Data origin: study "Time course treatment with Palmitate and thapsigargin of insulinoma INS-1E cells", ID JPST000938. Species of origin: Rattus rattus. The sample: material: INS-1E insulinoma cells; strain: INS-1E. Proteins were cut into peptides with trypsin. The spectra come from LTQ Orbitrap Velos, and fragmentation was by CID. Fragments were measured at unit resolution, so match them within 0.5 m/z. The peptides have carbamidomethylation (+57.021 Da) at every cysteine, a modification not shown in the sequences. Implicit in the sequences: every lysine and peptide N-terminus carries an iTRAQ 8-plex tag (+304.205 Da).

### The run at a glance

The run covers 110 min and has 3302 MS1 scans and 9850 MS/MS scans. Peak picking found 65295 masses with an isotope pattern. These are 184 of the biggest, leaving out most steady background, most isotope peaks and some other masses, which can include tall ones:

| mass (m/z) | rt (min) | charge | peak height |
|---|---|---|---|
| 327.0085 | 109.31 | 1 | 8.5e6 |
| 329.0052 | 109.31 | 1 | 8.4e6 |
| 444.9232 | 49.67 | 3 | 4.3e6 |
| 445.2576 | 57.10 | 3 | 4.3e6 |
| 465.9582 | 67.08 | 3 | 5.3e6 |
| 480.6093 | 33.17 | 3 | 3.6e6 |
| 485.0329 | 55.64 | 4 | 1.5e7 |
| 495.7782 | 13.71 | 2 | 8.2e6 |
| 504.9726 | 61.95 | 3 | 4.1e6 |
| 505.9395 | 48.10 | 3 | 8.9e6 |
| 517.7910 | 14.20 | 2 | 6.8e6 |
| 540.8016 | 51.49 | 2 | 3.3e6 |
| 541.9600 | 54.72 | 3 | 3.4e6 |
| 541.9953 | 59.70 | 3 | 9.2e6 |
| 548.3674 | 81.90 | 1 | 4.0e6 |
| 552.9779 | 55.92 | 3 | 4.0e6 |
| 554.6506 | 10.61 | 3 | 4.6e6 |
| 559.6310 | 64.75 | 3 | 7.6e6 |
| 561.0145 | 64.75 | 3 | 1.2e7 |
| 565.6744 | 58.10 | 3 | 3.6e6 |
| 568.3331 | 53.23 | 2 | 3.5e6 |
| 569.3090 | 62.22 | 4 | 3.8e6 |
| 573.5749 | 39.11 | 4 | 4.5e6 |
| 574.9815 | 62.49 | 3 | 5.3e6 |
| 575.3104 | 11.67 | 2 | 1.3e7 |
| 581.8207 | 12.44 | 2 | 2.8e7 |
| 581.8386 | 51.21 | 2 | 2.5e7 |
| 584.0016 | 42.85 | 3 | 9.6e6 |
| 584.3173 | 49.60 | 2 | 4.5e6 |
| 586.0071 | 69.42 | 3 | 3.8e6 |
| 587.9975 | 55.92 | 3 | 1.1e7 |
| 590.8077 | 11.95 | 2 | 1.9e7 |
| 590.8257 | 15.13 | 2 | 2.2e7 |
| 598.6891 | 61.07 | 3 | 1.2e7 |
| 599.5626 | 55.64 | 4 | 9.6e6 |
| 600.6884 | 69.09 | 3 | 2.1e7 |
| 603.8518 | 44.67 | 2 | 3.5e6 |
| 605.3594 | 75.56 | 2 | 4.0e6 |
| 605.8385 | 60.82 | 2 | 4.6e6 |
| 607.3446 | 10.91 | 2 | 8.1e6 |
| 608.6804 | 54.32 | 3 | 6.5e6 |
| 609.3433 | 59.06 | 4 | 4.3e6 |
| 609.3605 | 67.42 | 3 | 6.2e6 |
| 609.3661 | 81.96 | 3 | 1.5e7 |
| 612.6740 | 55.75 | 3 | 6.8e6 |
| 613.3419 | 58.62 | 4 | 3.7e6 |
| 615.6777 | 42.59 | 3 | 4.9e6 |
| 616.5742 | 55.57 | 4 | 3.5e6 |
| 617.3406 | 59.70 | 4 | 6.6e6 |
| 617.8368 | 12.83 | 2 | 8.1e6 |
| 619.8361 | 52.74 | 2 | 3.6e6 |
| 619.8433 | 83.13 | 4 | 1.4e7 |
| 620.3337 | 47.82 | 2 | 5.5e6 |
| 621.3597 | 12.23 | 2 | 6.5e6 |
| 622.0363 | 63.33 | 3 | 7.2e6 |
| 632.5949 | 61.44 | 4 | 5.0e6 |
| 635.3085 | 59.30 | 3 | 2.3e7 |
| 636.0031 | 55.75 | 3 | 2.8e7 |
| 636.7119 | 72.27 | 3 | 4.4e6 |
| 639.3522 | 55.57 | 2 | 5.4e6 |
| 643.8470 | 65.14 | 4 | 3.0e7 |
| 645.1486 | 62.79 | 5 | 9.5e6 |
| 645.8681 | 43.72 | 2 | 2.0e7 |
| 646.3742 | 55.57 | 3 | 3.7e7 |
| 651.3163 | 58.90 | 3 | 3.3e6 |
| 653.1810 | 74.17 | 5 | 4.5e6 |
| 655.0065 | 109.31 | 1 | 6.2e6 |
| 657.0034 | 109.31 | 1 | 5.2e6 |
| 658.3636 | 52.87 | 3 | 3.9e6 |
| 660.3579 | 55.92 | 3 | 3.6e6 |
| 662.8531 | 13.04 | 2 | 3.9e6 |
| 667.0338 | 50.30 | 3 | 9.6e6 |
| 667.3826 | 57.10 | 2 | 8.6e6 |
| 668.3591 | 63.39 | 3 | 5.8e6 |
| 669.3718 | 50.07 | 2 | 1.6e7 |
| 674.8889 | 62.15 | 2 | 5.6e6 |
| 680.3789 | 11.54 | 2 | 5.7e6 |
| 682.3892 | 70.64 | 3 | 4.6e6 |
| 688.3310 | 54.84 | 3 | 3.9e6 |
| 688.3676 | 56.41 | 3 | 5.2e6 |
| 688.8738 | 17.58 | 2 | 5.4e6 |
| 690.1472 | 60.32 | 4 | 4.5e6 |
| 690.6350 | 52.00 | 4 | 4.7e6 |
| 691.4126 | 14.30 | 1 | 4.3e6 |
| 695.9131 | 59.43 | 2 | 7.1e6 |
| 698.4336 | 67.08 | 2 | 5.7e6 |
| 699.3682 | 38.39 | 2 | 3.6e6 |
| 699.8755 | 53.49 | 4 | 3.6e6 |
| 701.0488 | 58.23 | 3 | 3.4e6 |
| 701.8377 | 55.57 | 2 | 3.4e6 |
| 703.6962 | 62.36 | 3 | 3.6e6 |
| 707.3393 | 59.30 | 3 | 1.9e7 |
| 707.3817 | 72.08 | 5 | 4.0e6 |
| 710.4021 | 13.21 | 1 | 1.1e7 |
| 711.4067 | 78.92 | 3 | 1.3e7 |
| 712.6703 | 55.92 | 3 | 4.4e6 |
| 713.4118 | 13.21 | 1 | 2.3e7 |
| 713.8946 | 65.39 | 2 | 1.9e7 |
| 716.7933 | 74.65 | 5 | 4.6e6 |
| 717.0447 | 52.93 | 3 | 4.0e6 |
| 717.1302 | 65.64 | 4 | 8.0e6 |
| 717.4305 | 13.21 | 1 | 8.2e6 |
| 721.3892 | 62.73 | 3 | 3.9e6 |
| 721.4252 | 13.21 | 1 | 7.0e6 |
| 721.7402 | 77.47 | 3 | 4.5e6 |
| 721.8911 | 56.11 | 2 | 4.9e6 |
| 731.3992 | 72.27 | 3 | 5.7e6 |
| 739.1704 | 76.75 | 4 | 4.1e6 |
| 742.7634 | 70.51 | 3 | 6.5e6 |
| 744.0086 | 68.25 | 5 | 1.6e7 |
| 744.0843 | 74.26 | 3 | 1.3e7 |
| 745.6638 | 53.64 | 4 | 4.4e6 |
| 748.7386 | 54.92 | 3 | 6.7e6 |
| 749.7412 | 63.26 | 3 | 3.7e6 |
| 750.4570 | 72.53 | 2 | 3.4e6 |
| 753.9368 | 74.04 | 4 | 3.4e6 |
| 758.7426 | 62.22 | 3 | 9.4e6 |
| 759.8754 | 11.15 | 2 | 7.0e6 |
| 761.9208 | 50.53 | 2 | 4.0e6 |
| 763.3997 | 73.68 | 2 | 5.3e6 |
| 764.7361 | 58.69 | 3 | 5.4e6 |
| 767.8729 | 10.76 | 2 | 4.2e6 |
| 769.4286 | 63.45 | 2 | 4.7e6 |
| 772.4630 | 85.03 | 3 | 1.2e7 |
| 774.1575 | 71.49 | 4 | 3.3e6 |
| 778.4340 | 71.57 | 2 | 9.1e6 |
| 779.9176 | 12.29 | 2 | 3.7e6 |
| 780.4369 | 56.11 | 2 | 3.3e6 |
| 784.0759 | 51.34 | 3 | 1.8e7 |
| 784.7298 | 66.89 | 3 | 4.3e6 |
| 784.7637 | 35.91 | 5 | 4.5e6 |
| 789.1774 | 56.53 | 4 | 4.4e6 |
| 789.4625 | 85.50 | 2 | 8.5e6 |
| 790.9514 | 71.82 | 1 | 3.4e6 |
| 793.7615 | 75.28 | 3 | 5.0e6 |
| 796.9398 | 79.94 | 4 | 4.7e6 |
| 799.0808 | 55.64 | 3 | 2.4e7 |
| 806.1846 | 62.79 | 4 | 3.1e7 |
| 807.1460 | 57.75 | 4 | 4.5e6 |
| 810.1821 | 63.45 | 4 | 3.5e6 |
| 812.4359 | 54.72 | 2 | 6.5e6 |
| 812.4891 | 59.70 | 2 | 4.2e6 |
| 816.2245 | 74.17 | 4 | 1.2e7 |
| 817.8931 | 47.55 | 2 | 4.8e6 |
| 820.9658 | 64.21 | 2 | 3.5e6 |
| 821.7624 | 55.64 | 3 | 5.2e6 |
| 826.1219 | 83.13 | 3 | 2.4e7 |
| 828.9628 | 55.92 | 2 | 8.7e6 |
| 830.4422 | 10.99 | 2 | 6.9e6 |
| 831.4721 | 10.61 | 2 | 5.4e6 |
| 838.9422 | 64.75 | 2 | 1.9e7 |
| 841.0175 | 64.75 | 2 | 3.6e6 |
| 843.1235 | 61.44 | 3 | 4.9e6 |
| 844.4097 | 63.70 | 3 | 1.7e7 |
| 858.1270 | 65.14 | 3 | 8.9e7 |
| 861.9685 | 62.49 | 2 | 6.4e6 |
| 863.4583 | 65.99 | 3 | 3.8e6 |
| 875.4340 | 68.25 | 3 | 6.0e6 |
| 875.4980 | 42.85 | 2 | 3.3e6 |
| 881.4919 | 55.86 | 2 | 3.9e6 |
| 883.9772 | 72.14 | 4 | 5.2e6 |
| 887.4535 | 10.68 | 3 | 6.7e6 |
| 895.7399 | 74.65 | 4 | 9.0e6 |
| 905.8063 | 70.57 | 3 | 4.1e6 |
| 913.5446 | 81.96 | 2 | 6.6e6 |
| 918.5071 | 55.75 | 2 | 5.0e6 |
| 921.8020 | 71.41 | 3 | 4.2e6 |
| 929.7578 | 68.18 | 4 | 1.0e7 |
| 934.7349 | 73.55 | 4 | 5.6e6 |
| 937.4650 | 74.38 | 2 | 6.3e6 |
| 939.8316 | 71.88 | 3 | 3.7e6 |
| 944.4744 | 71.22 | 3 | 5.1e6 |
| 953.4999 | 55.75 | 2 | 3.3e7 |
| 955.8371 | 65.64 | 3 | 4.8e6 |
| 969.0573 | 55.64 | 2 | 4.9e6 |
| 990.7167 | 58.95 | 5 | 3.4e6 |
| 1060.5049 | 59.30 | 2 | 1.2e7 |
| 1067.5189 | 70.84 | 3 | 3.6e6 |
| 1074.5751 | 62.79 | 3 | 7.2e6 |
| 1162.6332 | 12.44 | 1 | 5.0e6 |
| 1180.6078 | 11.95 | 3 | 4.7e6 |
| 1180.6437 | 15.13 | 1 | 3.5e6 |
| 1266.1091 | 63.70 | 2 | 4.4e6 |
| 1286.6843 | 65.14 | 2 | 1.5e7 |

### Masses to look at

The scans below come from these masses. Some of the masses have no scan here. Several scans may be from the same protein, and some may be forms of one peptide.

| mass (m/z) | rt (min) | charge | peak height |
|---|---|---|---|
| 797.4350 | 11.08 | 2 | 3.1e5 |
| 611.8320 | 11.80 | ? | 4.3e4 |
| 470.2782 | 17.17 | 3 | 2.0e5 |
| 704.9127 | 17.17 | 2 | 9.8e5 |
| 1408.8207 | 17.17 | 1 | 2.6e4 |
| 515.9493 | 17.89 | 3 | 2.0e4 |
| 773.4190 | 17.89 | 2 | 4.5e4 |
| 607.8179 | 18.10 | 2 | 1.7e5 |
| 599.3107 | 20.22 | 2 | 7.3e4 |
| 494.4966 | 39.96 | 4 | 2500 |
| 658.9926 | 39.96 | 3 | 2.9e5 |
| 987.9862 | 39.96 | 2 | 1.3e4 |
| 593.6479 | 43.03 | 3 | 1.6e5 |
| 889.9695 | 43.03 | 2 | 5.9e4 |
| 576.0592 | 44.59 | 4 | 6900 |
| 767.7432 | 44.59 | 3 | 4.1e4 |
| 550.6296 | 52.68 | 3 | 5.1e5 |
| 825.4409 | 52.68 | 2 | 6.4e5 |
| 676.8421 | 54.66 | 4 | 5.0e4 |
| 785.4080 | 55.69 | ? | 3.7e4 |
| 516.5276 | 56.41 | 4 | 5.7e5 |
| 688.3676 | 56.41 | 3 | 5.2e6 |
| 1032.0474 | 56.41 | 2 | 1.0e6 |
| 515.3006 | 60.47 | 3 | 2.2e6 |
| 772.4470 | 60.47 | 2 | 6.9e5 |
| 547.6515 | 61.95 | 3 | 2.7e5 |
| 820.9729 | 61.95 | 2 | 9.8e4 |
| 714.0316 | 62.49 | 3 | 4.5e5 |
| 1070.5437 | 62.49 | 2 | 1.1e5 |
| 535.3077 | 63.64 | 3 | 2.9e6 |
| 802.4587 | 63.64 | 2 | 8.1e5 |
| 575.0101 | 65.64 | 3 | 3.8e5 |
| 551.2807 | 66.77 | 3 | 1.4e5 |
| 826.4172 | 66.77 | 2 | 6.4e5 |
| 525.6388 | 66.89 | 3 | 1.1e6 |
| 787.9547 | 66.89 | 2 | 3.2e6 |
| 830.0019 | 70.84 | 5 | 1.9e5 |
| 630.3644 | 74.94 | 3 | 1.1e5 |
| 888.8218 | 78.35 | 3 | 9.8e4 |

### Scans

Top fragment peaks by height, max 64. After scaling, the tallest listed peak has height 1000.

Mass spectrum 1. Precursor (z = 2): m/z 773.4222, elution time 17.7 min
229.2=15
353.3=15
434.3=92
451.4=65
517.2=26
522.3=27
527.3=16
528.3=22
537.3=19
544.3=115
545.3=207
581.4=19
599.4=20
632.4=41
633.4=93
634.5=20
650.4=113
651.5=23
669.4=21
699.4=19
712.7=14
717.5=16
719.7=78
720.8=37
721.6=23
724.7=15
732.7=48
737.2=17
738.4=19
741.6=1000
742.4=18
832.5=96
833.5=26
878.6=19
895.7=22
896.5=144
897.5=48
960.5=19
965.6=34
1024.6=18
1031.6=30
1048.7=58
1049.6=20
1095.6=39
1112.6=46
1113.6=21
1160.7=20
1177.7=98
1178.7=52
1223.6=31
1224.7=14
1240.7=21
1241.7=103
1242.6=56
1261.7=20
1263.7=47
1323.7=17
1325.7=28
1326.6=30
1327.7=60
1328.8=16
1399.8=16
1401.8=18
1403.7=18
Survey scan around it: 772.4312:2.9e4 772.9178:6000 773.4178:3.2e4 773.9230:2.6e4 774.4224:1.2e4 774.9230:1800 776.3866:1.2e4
Proposed peptide: EM[Oxidation]SIDQAK
Est. probability: 90%
Marked peaks:
896.5 → b5
650.4 → y3
633.4 → y3-NH3
434.3 → b1
451.4 → y1
897.5 → b5 iso1
1112.6 → y7
632.4 → y3-H2O
965.6 → y6
522.3 → y2
651.5 → y3 iso1
1113.6 → y7 iso1
634.5 → y3-NH3 iso1
581.4 → b2
1024.6 → b6

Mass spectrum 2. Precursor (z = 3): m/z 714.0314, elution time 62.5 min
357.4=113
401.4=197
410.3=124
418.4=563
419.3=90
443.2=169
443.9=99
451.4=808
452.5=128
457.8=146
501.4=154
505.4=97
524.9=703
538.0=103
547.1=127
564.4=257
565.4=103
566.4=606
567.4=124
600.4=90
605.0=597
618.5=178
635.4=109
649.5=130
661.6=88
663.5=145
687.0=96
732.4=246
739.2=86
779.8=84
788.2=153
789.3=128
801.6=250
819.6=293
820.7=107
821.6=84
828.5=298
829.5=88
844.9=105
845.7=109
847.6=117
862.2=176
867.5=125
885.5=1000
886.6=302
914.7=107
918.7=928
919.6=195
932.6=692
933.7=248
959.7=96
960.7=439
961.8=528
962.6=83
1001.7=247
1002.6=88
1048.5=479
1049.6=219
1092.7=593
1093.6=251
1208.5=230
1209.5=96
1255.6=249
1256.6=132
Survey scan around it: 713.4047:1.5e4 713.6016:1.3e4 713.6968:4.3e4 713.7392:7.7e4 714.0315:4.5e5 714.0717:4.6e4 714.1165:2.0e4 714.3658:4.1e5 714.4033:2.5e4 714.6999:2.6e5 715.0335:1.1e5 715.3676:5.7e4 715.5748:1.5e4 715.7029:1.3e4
Proposed peptide: ISLNSLCYGDM[Oxidation]DK
Est. probability: 99%
Marked peaks:
885.5 → y5
451.4 → y1
524.9 → y6++
932.6 → b6
566.4 → y2
605.0 → y7++
1092.7 → b7
418.4 → b1
1048.5 → y6
886.6 → y5 iso1
828.5 → y4
819.6 → b5
1093.6 → b7 iso1
933.7 → b6 iso1
1208.5 → y7
1049.6 → y6 iso1
618.5 → b3
862.2 → y12++
788.2 → b11++
457.8 → b6-H2O++
452.5 → y1 iso1
547.1 → b7++
867.5 → y5-H2O
567.4 → y2 iso1
357.4 → y3++
845.7 → b12++
914.7 → b6-H2O
820.7 → b5 iso1
538.0 → b7-H2O++
505.4 → b2
1209.5 → y7 iso1
419.3 → b1 iso1
600.4 → b3-H2O
661.6 → y8++
829.5 → y4 iso1

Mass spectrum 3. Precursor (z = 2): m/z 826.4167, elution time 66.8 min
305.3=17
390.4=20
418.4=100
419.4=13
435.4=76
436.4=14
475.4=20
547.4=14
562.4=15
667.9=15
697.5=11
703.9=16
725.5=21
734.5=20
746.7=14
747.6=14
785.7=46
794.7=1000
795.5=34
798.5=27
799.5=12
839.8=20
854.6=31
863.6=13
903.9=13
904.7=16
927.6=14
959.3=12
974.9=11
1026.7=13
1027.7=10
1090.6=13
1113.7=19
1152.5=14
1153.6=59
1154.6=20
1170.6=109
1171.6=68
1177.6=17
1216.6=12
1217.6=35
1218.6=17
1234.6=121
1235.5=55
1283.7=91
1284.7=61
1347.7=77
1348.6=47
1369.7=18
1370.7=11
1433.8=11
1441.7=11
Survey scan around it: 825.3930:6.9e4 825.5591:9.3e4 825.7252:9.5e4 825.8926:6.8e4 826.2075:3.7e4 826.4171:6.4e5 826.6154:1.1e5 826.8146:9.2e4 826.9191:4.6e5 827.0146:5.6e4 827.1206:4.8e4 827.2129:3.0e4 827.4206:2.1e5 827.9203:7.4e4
Proposed peptide: IGSYETM[Oxidation]DLFR
Est. probability: 99%
Marked peaks:
1234.6 → y10
418.4 → b1
435.4 → y3
1235.5 → y10 iso1
854.6 → b5
798.5 → y6
725.5 → b4
390.4 → a1
475.4 → b2
436.4 → y3 iso1
419.4 → b1 iso1
799.5 → y6 iso1

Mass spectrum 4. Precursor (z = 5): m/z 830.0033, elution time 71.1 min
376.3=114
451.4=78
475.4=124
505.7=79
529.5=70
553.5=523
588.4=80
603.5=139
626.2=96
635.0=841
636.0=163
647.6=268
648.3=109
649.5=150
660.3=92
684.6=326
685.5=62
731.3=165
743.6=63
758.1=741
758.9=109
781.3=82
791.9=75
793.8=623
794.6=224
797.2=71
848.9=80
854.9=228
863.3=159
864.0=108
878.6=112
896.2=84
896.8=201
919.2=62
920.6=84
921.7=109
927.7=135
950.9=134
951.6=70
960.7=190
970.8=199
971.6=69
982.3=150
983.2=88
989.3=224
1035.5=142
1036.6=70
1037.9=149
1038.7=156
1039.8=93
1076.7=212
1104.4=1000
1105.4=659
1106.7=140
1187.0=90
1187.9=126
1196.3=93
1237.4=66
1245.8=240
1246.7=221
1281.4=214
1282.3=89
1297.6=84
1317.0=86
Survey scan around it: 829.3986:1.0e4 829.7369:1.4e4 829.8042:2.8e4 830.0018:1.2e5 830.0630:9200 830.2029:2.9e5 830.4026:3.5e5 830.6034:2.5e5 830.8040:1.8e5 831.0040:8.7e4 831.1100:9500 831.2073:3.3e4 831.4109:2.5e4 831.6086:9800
Proposed peptide: AVQGM[Oxidation]LDFDYVCSRDEPSVAAM[Oxidation]VYPFTGDHK
Est. probability: 99%
Marked peaks:
1104.4 → b16++
635.0 → y8++
758.1 → y10++
793.8 → y11++
553.5 → y7++
684.6 → y9++ or y16-H2O+++
647.6 → y15+++
1245.8 → b19++
1281.4 → b20++
970.8 → y15++
863.3 → y20+++
982.3 → b14++
1037.9 → y24+++
1035.5 → b7
603.5 → b3
475.4 → b2
376.3 → b1
878.6 → y13++
1196.3 → b18++
660.3 → b4
1317.0 → b21++
920.6 → b6
1297.6 → b9
588.4 → y2
451.4 → y1
1036.6 → b7 iso1
743.6 → y4-NH3

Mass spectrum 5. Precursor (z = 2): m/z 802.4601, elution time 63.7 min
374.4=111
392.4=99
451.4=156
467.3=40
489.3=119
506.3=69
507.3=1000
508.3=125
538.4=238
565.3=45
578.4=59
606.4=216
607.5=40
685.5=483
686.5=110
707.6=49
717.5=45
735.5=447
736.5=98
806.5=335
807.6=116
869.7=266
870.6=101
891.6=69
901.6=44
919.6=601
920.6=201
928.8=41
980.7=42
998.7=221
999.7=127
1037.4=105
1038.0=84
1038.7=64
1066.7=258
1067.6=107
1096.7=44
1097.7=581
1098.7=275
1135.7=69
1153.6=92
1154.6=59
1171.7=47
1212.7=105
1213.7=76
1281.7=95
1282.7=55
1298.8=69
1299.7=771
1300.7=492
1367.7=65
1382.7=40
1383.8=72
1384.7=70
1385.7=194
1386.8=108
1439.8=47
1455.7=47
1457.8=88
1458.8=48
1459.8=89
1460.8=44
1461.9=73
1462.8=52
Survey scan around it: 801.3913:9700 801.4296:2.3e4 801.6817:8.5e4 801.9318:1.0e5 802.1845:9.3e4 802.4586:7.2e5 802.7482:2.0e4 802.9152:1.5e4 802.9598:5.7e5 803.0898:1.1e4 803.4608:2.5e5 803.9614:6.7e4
Proposed peptide: SDVEAIFSK
Est. probability: 99%
Marked peaks:
507.3 → b2
919.6 → b6
1097.7 → y7
685.5 → y3
735.5 → b4
806.5 → b5
1098.7 → y7 iso1
869.7 → y5
1066.7 → b7
538.4 → y2
998.7 → y6
606.4 → b3
920.6 → b6 iso1
451.4 → y1
999.7 → y6 iso1
508.3 → b2 iso1
489.3 → b2-H2O
807.6 → b5 iso1
686.5 → y3 iso1
1067.6 → b7 iso1
1212.7 → y8
870.6 → y5 iso1
392.4 → b1
736.5 → b4 iso1
1153.6 → b8
1213.7 → y8 iso1
891.6 → a6
1135.7 → b8-H2O
1038.7 → a7
578.4 → a3
1154.6 → b8 iso1
717.5 → b4-H2O
901.6 → b6-H2O
980.7 → y6-H2O
607.5 → b3 iso1

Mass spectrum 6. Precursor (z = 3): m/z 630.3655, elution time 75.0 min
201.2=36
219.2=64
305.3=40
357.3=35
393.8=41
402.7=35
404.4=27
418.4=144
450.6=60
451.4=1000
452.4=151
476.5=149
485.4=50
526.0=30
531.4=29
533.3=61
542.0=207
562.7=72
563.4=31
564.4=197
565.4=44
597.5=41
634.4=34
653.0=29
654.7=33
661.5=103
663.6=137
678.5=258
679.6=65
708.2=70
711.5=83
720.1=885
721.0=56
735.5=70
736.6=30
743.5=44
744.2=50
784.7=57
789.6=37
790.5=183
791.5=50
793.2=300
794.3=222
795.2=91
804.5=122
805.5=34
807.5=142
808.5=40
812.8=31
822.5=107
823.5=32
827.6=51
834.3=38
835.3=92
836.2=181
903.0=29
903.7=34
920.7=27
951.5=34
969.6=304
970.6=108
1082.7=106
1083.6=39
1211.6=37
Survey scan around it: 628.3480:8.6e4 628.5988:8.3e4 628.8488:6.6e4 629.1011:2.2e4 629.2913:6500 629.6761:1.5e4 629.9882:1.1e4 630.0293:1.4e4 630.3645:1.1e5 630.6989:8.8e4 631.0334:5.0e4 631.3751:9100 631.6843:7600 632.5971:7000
Proposed peptide: IDTTSFLENLK
Est. probability: 99%
Marked peaks:
451.4 → y1
720.1 → b10++
969.6 → b6
678.5 → y3
542.0 → b7++
564.4 → y2
790.5 → y4-NH3
452.4 → y1 iso1
476.5 → b6-H2O++
418.4 → b1
807.5 → y4
663.6 → b9++
804.5 → b5-H2O
970.6 → b6 iso1
822.5 → b5
1082.7 → b7
661.5 → y3-NH3
735.5 → b4
679.6 → y3 iso1
791.5 → y4-NH3 iso1
485.4 → b6++
565.4 → y2 iso1
597.5 → b8-H2O++
808.5 → y4 iso1
1083.6 → b7 iso1
1211.6 → b8
402.7 → b5-H2O++
634.4 → b3
951.5 → b6-H2O
805.5 → b5-H2O iso1
823.5 → b5 iso1
404.4 → y4++
920.7 → y5

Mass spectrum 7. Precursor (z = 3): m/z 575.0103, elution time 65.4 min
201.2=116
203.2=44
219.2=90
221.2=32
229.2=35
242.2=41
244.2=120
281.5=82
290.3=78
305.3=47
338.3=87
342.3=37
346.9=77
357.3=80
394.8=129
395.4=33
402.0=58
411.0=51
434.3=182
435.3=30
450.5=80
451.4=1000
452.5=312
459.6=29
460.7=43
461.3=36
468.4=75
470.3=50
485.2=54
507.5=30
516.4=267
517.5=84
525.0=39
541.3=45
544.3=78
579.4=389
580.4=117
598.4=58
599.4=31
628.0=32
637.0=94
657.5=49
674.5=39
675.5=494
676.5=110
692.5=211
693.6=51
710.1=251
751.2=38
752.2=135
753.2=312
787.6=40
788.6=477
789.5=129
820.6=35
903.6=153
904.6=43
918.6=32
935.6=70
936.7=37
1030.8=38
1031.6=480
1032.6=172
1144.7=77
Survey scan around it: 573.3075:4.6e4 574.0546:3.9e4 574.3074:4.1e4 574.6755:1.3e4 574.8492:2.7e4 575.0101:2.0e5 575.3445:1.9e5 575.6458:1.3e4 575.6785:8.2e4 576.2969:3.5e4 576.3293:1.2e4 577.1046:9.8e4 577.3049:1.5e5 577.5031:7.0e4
Proposed peptide: EQLLDQLQK
Est. probability: 99%
Marked peaks:
451.4 → y1
675.5 → b3
1031.6 → b6
788.6 → b4
579.4 → y2
692.5 → y3
434.3 → b1
1032.6 → b6 iso1
903.6 → b5
789.5 → b4 iso1
394.8 → b4++
580.4 → y2 iso1
676.5 → b3 iso1
290.3 → y2++
544.3 → b2-H2O
346.9 → y3++
1144.7 → b7
468.4 → y5++
935.6 → y5
411.0 → y4++
693.6 → y3 iso1
657.5 → b3-H2O
904.6 → b5 iso1
525.0 → y6++
674.5 → y3-H2O
936.7 → y5 iso1
820.6 → y4
628.0 → b8-H2O++
918.6 → y5-NH3
435.3 → b1 iso1
507.5 → b6-H2O++

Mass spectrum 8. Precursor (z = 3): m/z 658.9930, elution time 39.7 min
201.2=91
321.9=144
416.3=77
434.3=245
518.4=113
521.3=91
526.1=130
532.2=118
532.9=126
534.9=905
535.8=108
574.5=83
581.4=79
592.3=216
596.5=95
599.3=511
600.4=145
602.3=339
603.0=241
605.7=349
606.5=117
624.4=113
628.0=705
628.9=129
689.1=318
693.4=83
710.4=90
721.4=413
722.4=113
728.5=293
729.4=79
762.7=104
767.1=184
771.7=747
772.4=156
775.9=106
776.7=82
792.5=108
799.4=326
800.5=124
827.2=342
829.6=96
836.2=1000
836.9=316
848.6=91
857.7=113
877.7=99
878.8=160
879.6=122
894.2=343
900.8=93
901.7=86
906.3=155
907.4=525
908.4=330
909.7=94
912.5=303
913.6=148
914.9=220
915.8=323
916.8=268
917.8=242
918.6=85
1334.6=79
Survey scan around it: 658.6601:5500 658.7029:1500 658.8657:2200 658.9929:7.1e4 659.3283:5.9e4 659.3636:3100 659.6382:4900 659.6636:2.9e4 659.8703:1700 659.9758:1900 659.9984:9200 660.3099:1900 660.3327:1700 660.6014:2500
Proposed peptide: ESAEADRLAESSYSR
Est. probability: 99%
Marked peaks:
534.9 → y9++
771.7 → y14++
628.0 → y11++
907.4 → b6
599.3 → y5
721.4 → b4
908.4 → b6 iso1
799.4 → y7
689.1 → b10++
912.5 → y8
434.3 → b1
592.3 → b3 or y10++
767.1 → b12-H2O++
913.6 → y8 iso1
600.4 → y5 iso1
800.5 → y7 iso1
624.4 → b9++
857.7 → b13++
722.4 → b4 iso1
792.5 → b5
775.9 → b12++
848.6 → b13-H2O++
521.3 → b2
710.4 → y6-H2O
693.4 → a4
581.4 → y5-H2O

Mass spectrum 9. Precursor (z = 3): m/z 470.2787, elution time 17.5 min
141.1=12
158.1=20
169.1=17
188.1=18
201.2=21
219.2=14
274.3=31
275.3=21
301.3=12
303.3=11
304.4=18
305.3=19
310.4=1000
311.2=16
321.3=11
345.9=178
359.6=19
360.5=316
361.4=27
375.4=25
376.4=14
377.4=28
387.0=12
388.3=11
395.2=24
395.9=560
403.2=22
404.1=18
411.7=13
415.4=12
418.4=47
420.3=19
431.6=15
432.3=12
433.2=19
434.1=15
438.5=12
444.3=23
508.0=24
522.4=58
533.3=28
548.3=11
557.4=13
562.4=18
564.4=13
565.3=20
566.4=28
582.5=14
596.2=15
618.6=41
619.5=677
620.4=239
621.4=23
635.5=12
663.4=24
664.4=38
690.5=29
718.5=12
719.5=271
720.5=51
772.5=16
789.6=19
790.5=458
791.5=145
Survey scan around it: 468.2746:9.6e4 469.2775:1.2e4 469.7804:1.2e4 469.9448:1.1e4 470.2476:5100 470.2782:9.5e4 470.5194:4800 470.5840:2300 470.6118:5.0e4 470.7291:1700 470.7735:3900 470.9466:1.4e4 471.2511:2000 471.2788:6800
Proposed peptide: ADEVAPAK
Est. probability: 98%
Marked peaks:
310.4 → y3++
619.5 → y3
395.9 → b5++
790.5 → b5
360.5 → b4++
719.5 → b4
345.9 → y4++
791.5 → b5 iso1
522.4 → y2
720.5 → b4 iso1
690.5 → y4
444.3 → b6++

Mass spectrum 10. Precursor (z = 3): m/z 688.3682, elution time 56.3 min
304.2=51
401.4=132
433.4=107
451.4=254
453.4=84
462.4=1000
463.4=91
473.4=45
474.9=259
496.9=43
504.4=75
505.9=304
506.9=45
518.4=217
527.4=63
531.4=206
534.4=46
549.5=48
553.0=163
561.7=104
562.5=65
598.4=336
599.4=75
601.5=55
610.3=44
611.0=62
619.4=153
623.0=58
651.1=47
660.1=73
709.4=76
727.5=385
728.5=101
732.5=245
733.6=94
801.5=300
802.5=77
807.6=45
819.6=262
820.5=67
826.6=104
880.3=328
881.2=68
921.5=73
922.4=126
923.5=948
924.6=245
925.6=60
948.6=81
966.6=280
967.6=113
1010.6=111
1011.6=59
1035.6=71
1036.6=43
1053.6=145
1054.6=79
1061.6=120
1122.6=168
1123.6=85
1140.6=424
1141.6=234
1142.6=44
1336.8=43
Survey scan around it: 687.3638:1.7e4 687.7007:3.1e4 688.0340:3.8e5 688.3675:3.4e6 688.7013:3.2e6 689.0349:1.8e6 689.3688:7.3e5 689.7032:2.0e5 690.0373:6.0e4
Proposed peptide: QADLSFSSPVEM[Oxidation]K
Est. probability: 99%
Marked peaks:
462.4 → y5++
923.5 → y5
1140.6 → b8
727.5 → y3
598.4 → y2
505.9 → y6++
801.5 → b5-H2O
966.6 → b6
819.6 → b5
474.9 → b6-H2O++
451.4 → y1
924.6 → y5 iso1
732.5 → b4
1141.6 → b8 iso1
518.4 → b7-H2O++
1122.6 → b8-H2O
619.4 → b3
1053.6 → b7
967.6 → b6 iso1
1010.6 → y6
433.4 → b1
826.6 → y4
728.5 → y3 iso1
1123.6 → b8-H2O iso1
948.6 → b6-H2O
1054.6 → b7 iso1
709.4 → y3-H2O
504.4 → b2
599.4 → y2 iso1
1035.6 → b7-H2O
820.5 → b5 iso1
527.4 → b7++
1011.6 → y6 iso1
623.0 → y8++
549.5 → y7++
1336.8 → b10
496.9 → y6-H2O++

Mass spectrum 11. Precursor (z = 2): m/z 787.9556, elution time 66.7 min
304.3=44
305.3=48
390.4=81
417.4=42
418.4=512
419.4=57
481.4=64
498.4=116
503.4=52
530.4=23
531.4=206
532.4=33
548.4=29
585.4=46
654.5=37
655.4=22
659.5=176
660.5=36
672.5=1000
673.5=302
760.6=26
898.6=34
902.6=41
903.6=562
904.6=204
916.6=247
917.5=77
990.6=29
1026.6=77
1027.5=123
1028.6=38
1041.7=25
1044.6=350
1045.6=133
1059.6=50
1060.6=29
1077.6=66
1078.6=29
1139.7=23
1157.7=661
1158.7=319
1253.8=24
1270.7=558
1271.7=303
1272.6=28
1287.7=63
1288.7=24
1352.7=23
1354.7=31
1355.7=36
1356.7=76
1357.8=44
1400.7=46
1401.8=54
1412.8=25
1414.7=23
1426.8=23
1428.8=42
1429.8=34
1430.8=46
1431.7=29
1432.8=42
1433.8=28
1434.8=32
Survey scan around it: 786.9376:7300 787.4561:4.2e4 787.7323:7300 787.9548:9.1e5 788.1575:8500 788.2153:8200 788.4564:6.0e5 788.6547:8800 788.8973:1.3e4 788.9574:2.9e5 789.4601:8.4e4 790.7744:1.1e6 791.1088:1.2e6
Proposed peptide: LLQEDSSPLLR
Est. probability: 99%
Marked peaks:
672.5 → y6
1157.7 → y10
903.6 → b5
1270.7 → b9-NH3
418.4 → b1
1044.6 → y9
1158.7 → y10 iso1
1271.7 → b9-NH3 iso1
673.5 → y6 iso1
916.6 → y8
531.4 → b2
904.6 → b5 iso1
659.5 → b3
1045.6 → y9 iso1
1027.5 → y9-NH3
498.4 → y4
390.4 → a1
1026.6 → y9-H2O
917.5 → y8 iso1
1077.6 → b7
481.4 → y4-NH3
1287.7 → b9
419.4 → b1 iso1
503.4 → a2
1059.6 → b7-H2O
1400.7 → b10
585.4 → y5
1028.6 → y9-NH3 iso1
654.5 → y6-H2O
660.5 → b3 iso1
898.6 → y8-H2O
532.4 → b2 iso1
1078.6 → b7 iso1
990.6 → b6
760.6 → a4
1288.7 → b9 iso1
1139.7 → y10-H2O

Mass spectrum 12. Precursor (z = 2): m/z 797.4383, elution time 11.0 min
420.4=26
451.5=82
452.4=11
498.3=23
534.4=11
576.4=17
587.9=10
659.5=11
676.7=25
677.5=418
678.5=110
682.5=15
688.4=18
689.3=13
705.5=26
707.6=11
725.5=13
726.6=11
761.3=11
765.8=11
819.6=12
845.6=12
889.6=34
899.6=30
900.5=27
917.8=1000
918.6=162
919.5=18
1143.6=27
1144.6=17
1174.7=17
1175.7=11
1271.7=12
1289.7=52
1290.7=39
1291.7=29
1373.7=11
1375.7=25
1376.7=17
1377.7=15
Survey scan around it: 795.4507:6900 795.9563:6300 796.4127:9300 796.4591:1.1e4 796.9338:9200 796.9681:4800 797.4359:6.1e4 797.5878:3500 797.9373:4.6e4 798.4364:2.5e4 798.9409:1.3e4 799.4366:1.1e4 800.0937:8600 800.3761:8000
Proposed peptide: DREPDPEK
Est. probability: 95%
Marked peaks:
917.8 → b5
677.5 → y3 or a3
918.6 → b5 iso1
451.5 → y1
899.6 → b5-H2O
1143.6 → b7
705.5 → b3
420.4 → b1
1144.6 → b7 iso1
452.4 → y1 iso1

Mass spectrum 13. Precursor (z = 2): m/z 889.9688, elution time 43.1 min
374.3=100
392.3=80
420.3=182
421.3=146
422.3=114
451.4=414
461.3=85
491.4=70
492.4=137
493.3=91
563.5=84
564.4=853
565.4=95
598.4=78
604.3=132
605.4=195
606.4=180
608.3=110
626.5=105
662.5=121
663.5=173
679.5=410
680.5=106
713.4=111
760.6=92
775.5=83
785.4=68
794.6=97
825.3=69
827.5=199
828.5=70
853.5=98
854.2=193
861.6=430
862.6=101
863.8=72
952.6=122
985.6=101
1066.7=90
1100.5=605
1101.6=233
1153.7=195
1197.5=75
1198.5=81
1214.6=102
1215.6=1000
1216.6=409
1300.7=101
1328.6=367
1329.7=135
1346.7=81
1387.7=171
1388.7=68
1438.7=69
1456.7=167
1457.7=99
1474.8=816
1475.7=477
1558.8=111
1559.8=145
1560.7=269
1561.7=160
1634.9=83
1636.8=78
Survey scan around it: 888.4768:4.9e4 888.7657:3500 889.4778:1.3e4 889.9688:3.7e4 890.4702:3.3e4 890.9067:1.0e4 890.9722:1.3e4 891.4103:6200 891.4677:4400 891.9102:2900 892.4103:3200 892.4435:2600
Proposed peptide: SSFSNSADDIK
Est. probability: 99%
Marked peaks:
1215.6 → b9
564.4 → y2
1100.5 → b8
451.4 → y1 or a2
679.5 → y3
1216.6 → b9 iso1
1328.6 → b10
1101.6 → b8 iso1
827.5 → b5
1153.7 → y8
1387.7 → y10
1329.7 → b10 iso1
952.6 → y6
662.5 → y3-NH3
713.4 → b4
608.3 → b3-H2O
680.5 → y3 iso1
626.5 → b3
1300.7 → y9
985.6 → b7
794.6 → y4
565.4 → y2 iso1
1066.7 → y7
461.3 → b2-H2O
1198.5 → b9-NH3
392.3 → b1
598.4 → a3
1197.5 → b9-H2O
828.5 → b5 iso1
1388.7 → y10 iso1

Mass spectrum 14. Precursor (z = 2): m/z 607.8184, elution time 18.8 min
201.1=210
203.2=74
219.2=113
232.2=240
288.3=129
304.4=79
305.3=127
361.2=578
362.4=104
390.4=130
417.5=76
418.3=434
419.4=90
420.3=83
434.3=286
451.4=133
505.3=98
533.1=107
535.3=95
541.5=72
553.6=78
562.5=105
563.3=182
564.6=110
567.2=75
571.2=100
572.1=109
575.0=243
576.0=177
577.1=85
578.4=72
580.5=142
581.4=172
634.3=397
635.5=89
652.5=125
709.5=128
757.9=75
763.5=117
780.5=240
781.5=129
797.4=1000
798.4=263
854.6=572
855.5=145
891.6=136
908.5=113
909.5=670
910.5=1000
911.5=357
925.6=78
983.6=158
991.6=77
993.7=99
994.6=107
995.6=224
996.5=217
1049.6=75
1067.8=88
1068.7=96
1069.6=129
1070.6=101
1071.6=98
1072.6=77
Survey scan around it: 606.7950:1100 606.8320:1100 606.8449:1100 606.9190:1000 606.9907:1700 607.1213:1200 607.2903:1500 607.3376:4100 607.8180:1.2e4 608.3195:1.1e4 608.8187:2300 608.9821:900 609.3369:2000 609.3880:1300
Proposed peptide: IYASDEGR
Est. probability: 60%
Other candidates: another sequence or form [40%]
Marked peaks:
797.4 → y7
361.2 → y3
854.6 → b5
418.3 → b1
634.3 → y6
798.4 → y7 iso1
232.2 → y2
563.3 → y5
581.4 → b2
983.6 → b6
855.5 → b5 iso1
390.4 → a1 or y7-H2O++
652.5 → b3
362.4 → y3 iso1
419.4 → b1 iso1
635.5 → y6 iso1

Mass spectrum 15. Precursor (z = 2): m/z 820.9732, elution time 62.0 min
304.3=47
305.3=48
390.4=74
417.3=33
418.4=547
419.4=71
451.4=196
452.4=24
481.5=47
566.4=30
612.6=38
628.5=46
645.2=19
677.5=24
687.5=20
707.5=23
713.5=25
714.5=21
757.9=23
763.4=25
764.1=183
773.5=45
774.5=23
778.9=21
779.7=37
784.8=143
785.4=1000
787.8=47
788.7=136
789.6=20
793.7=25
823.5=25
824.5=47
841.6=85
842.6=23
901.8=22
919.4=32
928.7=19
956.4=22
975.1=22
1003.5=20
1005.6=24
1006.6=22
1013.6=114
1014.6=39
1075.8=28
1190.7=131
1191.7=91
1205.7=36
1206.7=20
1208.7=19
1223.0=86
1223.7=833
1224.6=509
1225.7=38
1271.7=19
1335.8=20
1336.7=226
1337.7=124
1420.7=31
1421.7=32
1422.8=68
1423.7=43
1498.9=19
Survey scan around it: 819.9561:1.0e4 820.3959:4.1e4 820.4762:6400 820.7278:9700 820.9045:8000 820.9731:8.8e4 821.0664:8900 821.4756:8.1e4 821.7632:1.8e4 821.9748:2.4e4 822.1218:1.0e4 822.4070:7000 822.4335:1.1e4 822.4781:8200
Proposed peptide: LPIGDQFDK
Est. probability: 99%
Marked peaks:
1223.7 → y8
418.4 → b1
1224.6 → y8 iso1
451.4 → y1
1190.7 → b8
1013.6 → y6
1191.7 → b8 iso1
841.6 → y4
390.4 → a1
419.4 → b1 iso1
824.5 → y4-NH3
628.5 → b3
1014.6 → y6 iso1
612.6 → y8++
1205.7 → y8-H2O
566.4 → y2
1075.8 → b7
713.5 → y3
823.5 → y4-H2O
452.4 → y1 iso1
842.6 → y4 iso1
928.7 → b6

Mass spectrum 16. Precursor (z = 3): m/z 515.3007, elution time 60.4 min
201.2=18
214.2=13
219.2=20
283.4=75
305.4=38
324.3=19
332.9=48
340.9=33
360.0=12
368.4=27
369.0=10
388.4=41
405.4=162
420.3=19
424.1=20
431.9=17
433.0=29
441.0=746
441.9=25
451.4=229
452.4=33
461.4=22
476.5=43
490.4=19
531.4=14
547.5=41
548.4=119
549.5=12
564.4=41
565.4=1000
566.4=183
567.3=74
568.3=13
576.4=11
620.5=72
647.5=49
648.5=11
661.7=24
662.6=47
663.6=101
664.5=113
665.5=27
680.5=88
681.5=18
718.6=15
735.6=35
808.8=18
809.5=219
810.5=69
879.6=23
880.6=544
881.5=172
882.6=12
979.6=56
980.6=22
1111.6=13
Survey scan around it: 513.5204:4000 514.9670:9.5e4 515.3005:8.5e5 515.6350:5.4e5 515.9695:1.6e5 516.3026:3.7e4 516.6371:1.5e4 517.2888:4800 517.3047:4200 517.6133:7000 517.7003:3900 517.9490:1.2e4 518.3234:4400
Proposed peptide: DFLEAVNK
Est. probability: 99%
Marked peaks:
565.4 → y2
441.0 → b5++
880.6 → b5
451.4 → y1
809.5 → b4
566.4 → y2 iso1
881.5 → b5 iso1
405.4 → b4++
548.4 → y2-NH3
664.5 → y3
680.5 → b3
283.4 → y2++
810.5 → b4 iso1
979.6 → b6
647.5 → y3-NH3
332.9 → y3++
735.6 → y4
452.4 → y1 iso1
433.0 → y5++
665.5 → y3 iso1
368.4 → y4++
980.6 → b6 iso1
420.3 → b1
681.5 → b3 iso1
549.5 → y2-NH3 iso1
648.5 → y3-NH3 iso1

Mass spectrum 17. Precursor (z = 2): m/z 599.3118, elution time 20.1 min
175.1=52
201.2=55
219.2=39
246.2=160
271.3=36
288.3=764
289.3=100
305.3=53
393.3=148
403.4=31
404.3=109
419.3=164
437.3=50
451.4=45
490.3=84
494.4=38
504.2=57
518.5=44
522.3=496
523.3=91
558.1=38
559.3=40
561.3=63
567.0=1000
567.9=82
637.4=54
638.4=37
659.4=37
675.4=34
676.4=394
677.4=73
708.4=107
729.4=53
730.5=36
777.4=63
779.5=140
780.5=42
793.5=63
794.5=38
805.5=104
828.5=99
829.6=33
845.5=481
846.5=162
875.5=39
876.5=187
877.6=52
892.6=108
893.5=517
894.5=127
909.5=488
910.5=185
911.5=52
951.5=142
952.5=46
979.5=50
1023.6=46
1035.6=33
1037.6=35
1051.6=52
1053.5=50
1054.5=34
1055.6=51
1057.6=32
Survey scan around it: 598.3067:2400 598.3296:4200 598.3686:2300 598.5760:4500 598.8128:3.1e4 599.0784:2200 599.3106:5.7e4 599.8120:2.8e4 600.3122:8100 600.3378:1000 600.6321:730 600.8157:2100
Proposed peptide: NAADEAFR
Est. probability: 99%
Marked peaks:
522.3 → y4
676.4 → b4
876.5 → b6
419.3 → b1
393.3 → y3
779.5 → y7
708.4 → y6
805.5 → b5
523.3 → y4 iso1
490.3 → b2
677.4 → b4 iso1
561.3 → b3
777.4 → a5
637.4 → y5
305.3 → y2-NH3
877.6 → b6 iso1
175.1 → y1
1023.6 → b7
780.5 → y7 iso1
659.4 → b4-NH3

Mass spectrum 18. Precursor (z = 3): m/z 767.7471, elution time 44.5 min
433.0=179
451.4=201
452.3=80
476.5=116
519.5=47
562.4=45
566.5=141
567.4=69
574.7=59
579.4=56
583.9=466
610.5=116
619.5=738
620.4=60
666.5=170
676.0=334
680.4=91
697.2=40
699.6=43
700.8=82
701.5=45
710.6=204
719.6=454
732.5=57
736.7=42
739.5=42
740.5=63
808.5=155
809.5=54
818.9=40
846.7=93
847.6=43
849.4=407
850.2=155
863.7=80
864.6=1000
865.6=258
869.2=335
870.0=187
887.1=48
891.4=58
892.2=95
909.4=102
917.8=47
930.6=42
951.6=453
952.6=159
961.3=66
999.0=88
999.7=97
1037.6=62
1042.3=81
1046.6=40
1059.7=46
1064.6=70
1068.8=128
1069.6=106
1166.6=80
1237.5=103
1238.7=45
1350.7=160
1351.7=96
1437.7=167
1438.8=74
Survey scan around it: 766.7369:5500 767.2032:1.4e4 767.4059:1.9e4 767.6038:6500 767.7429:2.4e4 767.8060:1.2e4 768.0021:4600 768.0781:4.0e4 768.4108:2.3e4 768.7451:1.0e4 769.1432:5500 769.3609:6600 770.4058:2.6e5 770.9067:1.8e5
Proposed peptide: M[Oxidation]DIQTQEALSPTSQK
Est. probability: 99%
Marked peaks:
864.6 → y5
619.5 → b8++
583.9 → b7++
719.6 → b10++
951.6 → y6
676.0 → b9++
865.6 → y5 iso1
710.6 → b10-H2O++
451.4 → y1
433.0 → y5++
666.5 → y3
1437.7 → b10
1350.7 → b9
952.6 → y6 iso1
808.5 → b4
476.5 → y6++
610.5 → b8-H2O++
909.4 → b5
1351.7 → b9 iso1
680.4 → b3
1166.6 → b7
1438.8 → b10 iso1
1064.6 → y7
567.4 → b2
1037.6 → b6
891.4 → b5-H2O
579.4 → y2
562.4 → y2-NH3
1046.6 → y7-H2O
697.2 → y10++

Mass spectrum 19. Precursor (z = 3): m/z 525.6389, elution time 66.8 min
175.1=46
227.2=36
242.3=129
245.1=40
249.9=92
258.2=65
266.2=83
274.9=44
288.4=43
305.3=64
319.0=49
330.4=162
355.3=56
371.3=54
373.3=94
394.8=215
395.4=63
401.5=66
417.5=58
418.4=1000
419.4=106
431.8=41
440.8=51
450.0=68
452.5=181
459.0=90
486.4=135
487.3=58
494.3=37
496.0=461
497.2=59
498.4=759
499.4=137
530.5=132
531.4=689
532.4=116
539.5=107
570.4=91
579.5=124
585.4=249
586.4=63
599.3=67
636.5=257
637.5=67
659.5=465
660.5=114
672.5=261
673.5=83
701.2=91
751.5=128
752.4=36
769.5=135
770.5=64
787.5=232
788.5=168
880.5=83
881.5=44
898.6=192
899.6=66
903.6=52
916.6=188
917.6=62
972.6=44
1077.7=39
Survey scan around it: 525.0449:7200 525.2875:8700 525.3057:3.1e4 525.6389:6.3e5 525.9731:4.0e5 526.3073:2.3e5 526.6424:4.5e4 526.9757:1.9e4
Same neutral mass as scan 11, at another charge and at about the same time. The peaks in common include that scan's b2, b3, b5, b7, y4, y5, y6 and y8.
Proposed peptide: LLQEDSSPLLR
Est. probability: 99%
Marked peaks:
418.4 → b1
498.4 → y4
531.4 → b2
659.5 → b3
496.0 → b6++
672.5 → y6
585.4 → y5
787.5 → y7
898.6 → y8-H2O
916.6 → y8
452.5 → b5++
330.4 → b3++
499.4 → y4 iso1
769.5 → y7-H2O
530.5 → b7-H2O++
579.5 → y10++
532.4 → b2 iso1
660.5 → b3 iso1
539.5 → b7++
419.4 → b1 iso1
249.9 → y4++
701.2 → b10++
570.4 → y10-H2O++
459.0 → y8++
673.5 → y6 iso1
266.2 → b2++
899.6 → y8-H2O iso1
401.5 → y3
586.4 → y5 iso1
917.6 → y8 iso1
903.6 → b5
175.1 → y1
972.6 → b6-H2O
288.4 → y2
1077.7 → b7

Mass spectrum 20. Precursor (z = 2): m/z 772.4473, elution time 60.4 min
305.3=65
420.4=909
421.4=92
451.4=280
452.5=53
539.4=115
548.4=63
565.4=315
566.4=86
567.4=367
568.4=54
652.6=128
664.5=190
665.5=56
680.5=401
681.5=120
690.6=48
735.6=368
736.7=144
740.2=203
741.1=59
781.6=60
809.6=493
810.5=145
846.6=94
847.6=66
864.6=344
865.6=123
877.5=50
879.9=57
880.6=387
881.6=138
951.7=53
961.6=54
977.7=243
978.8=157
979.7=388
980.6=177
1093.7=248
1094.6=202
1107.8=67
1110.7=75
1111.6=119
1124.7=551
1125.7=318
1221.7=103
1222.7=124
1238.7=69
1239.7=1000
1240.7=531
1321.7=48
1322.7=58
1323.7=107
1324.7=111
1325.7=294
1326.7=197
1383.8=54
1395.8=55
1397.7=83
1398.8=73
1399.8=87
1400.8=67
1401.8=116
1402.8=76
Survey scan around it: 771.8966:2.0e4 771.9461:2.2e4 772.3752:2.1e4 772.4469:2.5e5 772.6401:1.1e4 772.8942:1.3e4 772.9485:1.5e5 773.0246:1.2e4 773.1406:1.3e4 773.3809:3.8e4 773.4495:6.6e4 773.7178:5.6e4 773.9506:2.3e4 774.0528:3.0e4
Same neutral mass as scan 16, at another charge and at about the same time. The peaks in common include scan 16's b3, b4, b5, b6, y1, y2, y3 and y4.
Proposed peptide: DFLEAVNK
Est. probability: 99%
Marked peaks:
420.4 → b1
1124.7 → y7
809.6 → b4
680.5 → b3
979.7 → b6
880.6 → b5
735.6 → y4
567.4 → b2
864.6 → y5
1125.7 → y7 iso1
565.4 → y2
451.4 → y1
1093.7 → b7
977.7 → y6
1094.6 → b7 iso1
664.5 → y3
980.6 → b6 iso1
978.8 → y6 iso1
810.5 → b4 iso1
736.7 → y4 iso1
881.6 → b5 iso1
652.6 → a3
865.6 → y5 iso1
681.5 → b3 iso1
539.4 → a2
846.6 → y5-H2O
421.4 → b1 iso1
566.4 → y2 iso1
1107.8 → y7-NH3
548.4 → y2-NH3
781.6 → a4
665.5 → y3 iso1
568.4 → b2 iso1
961.6 → b6-H2O
452.5 → y1 iso1
951.7 → a6

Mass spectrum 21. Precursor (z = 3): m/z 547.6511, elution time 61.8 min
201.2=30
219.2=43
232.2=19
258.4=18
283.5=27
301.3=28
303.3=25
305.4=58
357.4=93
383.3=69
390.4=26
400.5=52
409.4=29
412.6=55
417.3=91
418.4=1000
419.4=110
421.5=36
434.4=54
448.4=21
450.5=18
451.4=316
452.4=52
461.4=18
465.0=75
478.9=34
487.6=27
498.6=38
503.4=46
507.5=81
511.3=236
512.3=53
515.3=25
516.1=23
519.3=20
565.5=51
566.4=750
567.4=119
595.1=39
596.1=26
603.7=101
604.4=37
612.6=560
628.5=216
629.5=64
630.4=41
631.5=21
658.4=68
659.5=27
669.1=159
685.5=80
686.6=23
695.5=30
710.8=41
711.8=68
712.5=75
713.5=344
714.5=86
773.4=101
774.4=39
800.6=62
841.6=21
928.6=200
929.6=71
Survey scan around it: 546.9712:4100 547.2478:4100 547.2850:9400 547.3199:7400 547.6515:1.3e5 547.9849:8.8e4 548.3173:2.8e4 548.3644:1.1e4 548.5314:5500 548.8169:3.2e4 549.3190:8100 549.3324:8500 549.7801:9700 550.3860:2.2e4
Same neutral mass as scan 15, in a different charge state and at about the same time. Shared peaks include scan 15's b1, b3, b6, y1, y2, y3, y4 and y8++.
Proposed peptide: LPIGDQFDK
Est. probability: 99%
Marked peaks:
418.4 → b1
566.4 → y2
612.6 → y8++
713.5 → y3
451.4 → y1
628.5 → b3
928.6 → b6
567.4 → y2 iso1
419.4 → b1 iso1
357.4 → y3++
714.5 → y3 iso1
507.5 → y6++
685.5 → b4
465.0 → b6++
929.6 → b6 iso1
629.5 → b3 iso1
800.6 → b5
434.4 → y1-NH3
452.4 → y1 iso1
478.9 → y5++
695.5 → y3-H2O
390.4 → a1
515.3 → b2
686.6 → b4 iso1
841.6 → y4

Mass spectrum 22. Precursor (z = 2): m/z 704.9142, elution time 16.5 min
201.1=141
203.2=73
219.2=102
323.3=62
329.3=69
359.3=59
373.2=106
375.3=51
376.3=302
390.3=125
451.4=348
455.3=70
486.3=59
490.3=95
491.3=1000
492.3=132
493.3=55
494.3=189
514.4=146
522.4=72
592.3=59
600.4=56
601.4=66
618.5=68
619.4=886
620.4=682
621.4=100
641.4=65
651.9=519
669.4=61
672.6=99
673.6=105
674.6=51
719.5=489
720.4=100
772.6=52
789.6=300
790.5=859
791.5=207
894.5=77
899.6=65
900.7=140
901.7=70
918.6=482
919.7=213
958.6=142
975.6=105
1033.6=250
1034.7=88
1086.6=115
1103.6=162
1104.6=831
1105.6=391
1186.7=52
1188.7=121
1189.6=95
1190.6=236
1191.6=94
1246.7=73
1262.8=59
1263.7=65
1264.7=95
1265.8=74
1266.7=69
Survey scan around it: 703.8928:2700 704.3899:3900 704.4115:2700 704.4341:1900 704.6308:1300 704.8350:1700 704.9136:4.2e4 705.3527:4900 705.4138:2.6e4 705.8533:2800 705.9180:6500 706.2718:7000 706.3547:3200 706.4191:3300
Same neutral mass as scan 9, in a different charge state. The peaks in common include scan 9's b4, b5, y2 and y3.
Proposed peptide: ADEVAPAK
Est. probability: 99%
Marked peaks:
491.3 → b2
619.4 → y3
790.5 → b5
719.5 → b4
918.6 → y6
451.4 → y1
376.3 → b1
789.6 → y5
1033.6 → y7
919.7 → y6 iso1
791.5 → b5 iso1
958.6 → b7
900.7 → y6-H2O
492.3 → b2 iso1
673.6 → y4-NH3
720.4 → b4 iso1
1034.7 → y7 iso1
522.4 → y2
901.7 → y6-H2O iso1
601.4 → y3-H2O
592.3 → a3
674.6 → y4-NH3 iso1

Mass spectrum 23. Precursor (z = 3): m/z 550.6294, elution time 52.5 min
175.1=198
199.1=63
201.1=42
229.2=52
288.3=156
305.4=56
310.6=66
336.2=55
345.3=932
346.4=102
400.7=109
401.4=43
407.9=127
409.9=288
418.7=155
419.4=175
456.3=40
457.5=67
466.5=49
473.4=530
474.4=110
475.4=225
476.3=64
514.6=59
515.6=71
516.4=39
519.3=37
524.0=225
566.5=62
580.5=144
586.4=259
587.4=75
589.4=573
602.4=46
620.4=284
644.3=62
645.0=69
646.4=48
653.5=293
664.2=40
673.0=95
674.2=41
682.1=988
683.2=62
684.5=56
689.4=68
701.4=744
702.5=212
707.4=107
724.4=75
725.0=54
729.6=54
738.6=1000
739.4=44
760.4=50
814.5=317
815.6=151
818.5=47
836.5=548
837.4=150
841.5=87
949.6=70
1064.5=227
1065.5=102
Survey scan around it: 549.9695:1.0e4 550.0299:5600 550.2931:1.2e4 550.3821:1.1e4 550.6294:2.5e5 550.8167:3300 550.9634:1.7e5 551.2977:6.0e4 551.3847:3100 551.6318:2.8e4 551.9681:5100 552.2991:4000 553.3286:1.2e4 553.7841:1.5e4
Proposed peptide: NGGSSELDLQGIR
Est. probability: 99%
Marked peaks:
738.6 → b12++
682.1 → b11++
345.3 → y3
701.4 → y6
589.4 → b9++
836.5 → b6
473.4 → y4
814.5 → y7
653.5 → b10++
409.9 → b6-H2O++
620.4 → b4
586.4 → y5
1064.5 → b8
475.4 → b7++
524.0 → b8-H2O++
702.5 → y6 iso1
175.1 → y1
419.4 → b1
288.3 → y2
418.7 → b6++
815.6 → y7 iso1
837.4 → b6 iso1
580.5 → b9-H2O++
407.9 → y7++
474.4 → y4 iso1
707.4 → b5
1065.5 → b8 iso1
673.0 → b11-H2O++
587.4 → y5 iso1
949.6 → b7
689.4 → b5-H2O
818.5 → b6-H2O
602.4 → b4-H2O
456.3 → y4-NH3

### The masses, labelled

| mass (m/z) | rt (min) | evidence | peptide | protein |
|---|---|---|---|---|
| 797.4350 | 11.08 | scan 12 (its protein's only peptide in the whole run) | DREPDPEK | Syt13 (rests on one peptide) |
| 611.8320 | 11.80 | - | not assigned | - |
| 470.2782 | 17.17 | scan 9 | ADEVAPAK | Acly |
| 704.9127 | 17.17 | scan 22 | ADEVAPAK | Acly |
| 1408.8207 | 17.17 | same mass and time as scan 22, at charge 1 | ADEVAPAK | Acly |
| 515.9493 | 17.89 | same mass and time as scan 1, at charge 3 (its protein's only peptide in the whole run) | EM[Oxidation]SIDQAK | Slc12a2 (rests on one peptide) |
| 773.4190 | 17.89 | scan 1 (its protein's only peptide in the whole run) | EM[Oxidation]SIDQAK | Slc12a2 (rests on one peptide) |
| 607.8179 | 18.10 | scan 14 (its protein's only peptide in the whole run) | IYASDEGR (uncertain) | Ppip5k2, if the peptide is right (rests on one peptide) |
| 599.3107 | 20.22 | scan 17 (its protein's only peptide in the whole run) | NAADEAFR | Gpam (rests on one peptide) |
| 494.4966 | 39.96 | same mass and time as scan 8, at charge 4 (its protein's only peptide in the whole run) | ESAEADRLAESSYSR | Mtcl2 (rests on one peptide) |
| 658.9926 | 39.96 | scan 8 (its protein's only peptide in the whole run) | ESAEADRLAESSYSR | Mtcl2 (rests on one peptide) |
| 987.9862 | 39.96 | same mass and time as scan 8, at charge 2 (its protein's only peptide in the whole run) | ESAEADRLAESSYSR | Mtcl2 (rests on one peptide) |
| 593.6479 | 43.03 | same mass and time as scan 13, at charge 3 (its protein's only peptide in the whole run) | SSFSNSADDIK | Cbx5 (rests on one peptide) |
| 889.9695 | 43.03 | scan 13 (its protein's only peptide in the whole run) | SSFSNSADDIK | Cbx5 (rests on one peptide) |
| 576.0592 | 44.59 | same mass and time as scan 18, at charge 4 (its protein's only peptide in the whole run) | M[Oxidation]DIQTQEALSPTSQK | Cdk5rap2 (rests on one peptide) |
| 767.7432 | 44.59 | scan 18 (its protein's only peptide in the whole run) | M[Oxidation]DIQTQEALSPTSQK | Cdk5rap2 (rests on one peptide) |
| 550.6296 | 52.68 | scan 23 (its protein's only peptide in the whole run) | NGGSSELDLQGIR | Cnpy2 (rests on one peptide) |
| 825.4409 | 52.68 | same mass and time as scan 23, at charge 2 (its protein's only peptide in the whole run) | NGGSSELDLQGIR | Cnpy2 (rests on one peptide) |
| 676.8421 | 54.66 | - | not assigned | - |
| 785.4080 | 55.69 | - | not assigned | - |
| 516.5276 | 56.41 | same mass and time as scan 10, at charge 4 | QADLSFSSPVEM[Oxidation]K | Hnrnpc |
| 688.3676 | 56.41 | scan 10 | QADLSFSSPVEM[Oxidation]K | Hnrnpc |
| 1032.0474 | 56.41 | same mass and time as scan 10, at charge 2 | QADLSFSSPVEM[Oxidation]K | Hnrnpc |
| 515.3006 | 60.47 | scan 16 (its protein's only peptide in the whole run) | DFLEAVNK | Psmc2 (rests on one peptide) |
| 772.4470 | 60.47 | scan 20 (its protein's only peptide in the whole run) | DFLEAVNK | Psmc2 (rests on one peptide) |
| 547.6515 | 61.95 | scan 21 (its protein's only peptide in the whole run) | LPIGDQFDK | Ndufaf4 (rests on one peptide) |
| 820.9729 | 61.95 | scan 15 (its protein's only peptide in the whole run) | LPIGDQFDK | Ndufaf4 (rests on one peptide) |
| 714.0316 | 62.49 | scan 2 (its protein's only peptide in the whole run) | ISLNSLCYGDM[Oxidation]DK | Cpne3 (rests on one peptide) |
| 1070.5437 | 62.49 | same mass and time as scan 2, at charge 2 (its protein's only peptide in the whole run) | ISLNSLCYGDM[Oxidation]DK | Cpne3 (rests on one peptide) |
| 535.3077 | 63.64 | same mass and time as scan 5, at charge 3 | SDVEAIFSK | Hnrnpc |
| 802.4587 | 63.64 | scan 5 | SDVEAIFSK | Hnrnpc |
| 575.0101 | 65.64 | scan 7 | EQLLDQLQK | Kif11 |
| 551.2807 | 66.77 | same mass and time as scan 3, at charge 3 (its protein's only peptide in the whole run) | IGSYETM[Oxidation]DLFR | Skic3 (rests on one peptide) |
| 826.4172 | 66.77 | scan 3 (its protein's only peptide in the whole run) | IGSYETM[Oxidation]DLFR | Skic3 (rests on one peptide) |
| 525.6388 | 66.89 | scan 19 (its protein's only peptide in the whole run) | LLQEDSSPLLR | Ddx41 (rests on one peptide) |
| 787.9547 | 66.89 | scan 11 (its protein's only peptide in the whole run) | LLQEDSSPLLR | Ddx41 (rests on one peptide) |
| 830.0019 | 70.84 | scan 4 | AVQGM[Oxidation]LDFDYVCSRDEPSVAAM[Oxidation]VYPFTGDHK | Acly |
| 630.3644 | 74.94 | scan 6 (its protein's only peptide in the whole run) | IDTTSFLENLK | Knl1 (rests on one peptide) |
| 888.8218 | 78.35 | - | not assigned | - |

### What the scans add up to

- Scans 4, 9 and 22: 2 peptides of ATP-citrate synthase (Acly, P16638, Rattus norvegicus). These scans cover residues 460-467 and 507-537 of its 1100 residues.
- Scans 5 and 10: 2 peptides of Heterogeneous nuclear ribonucleoprotein C (Hnrnpc, G3V9R8, Rattus norvegicus). These scans cover residues 31-39 and 210-222 of its 298 residues.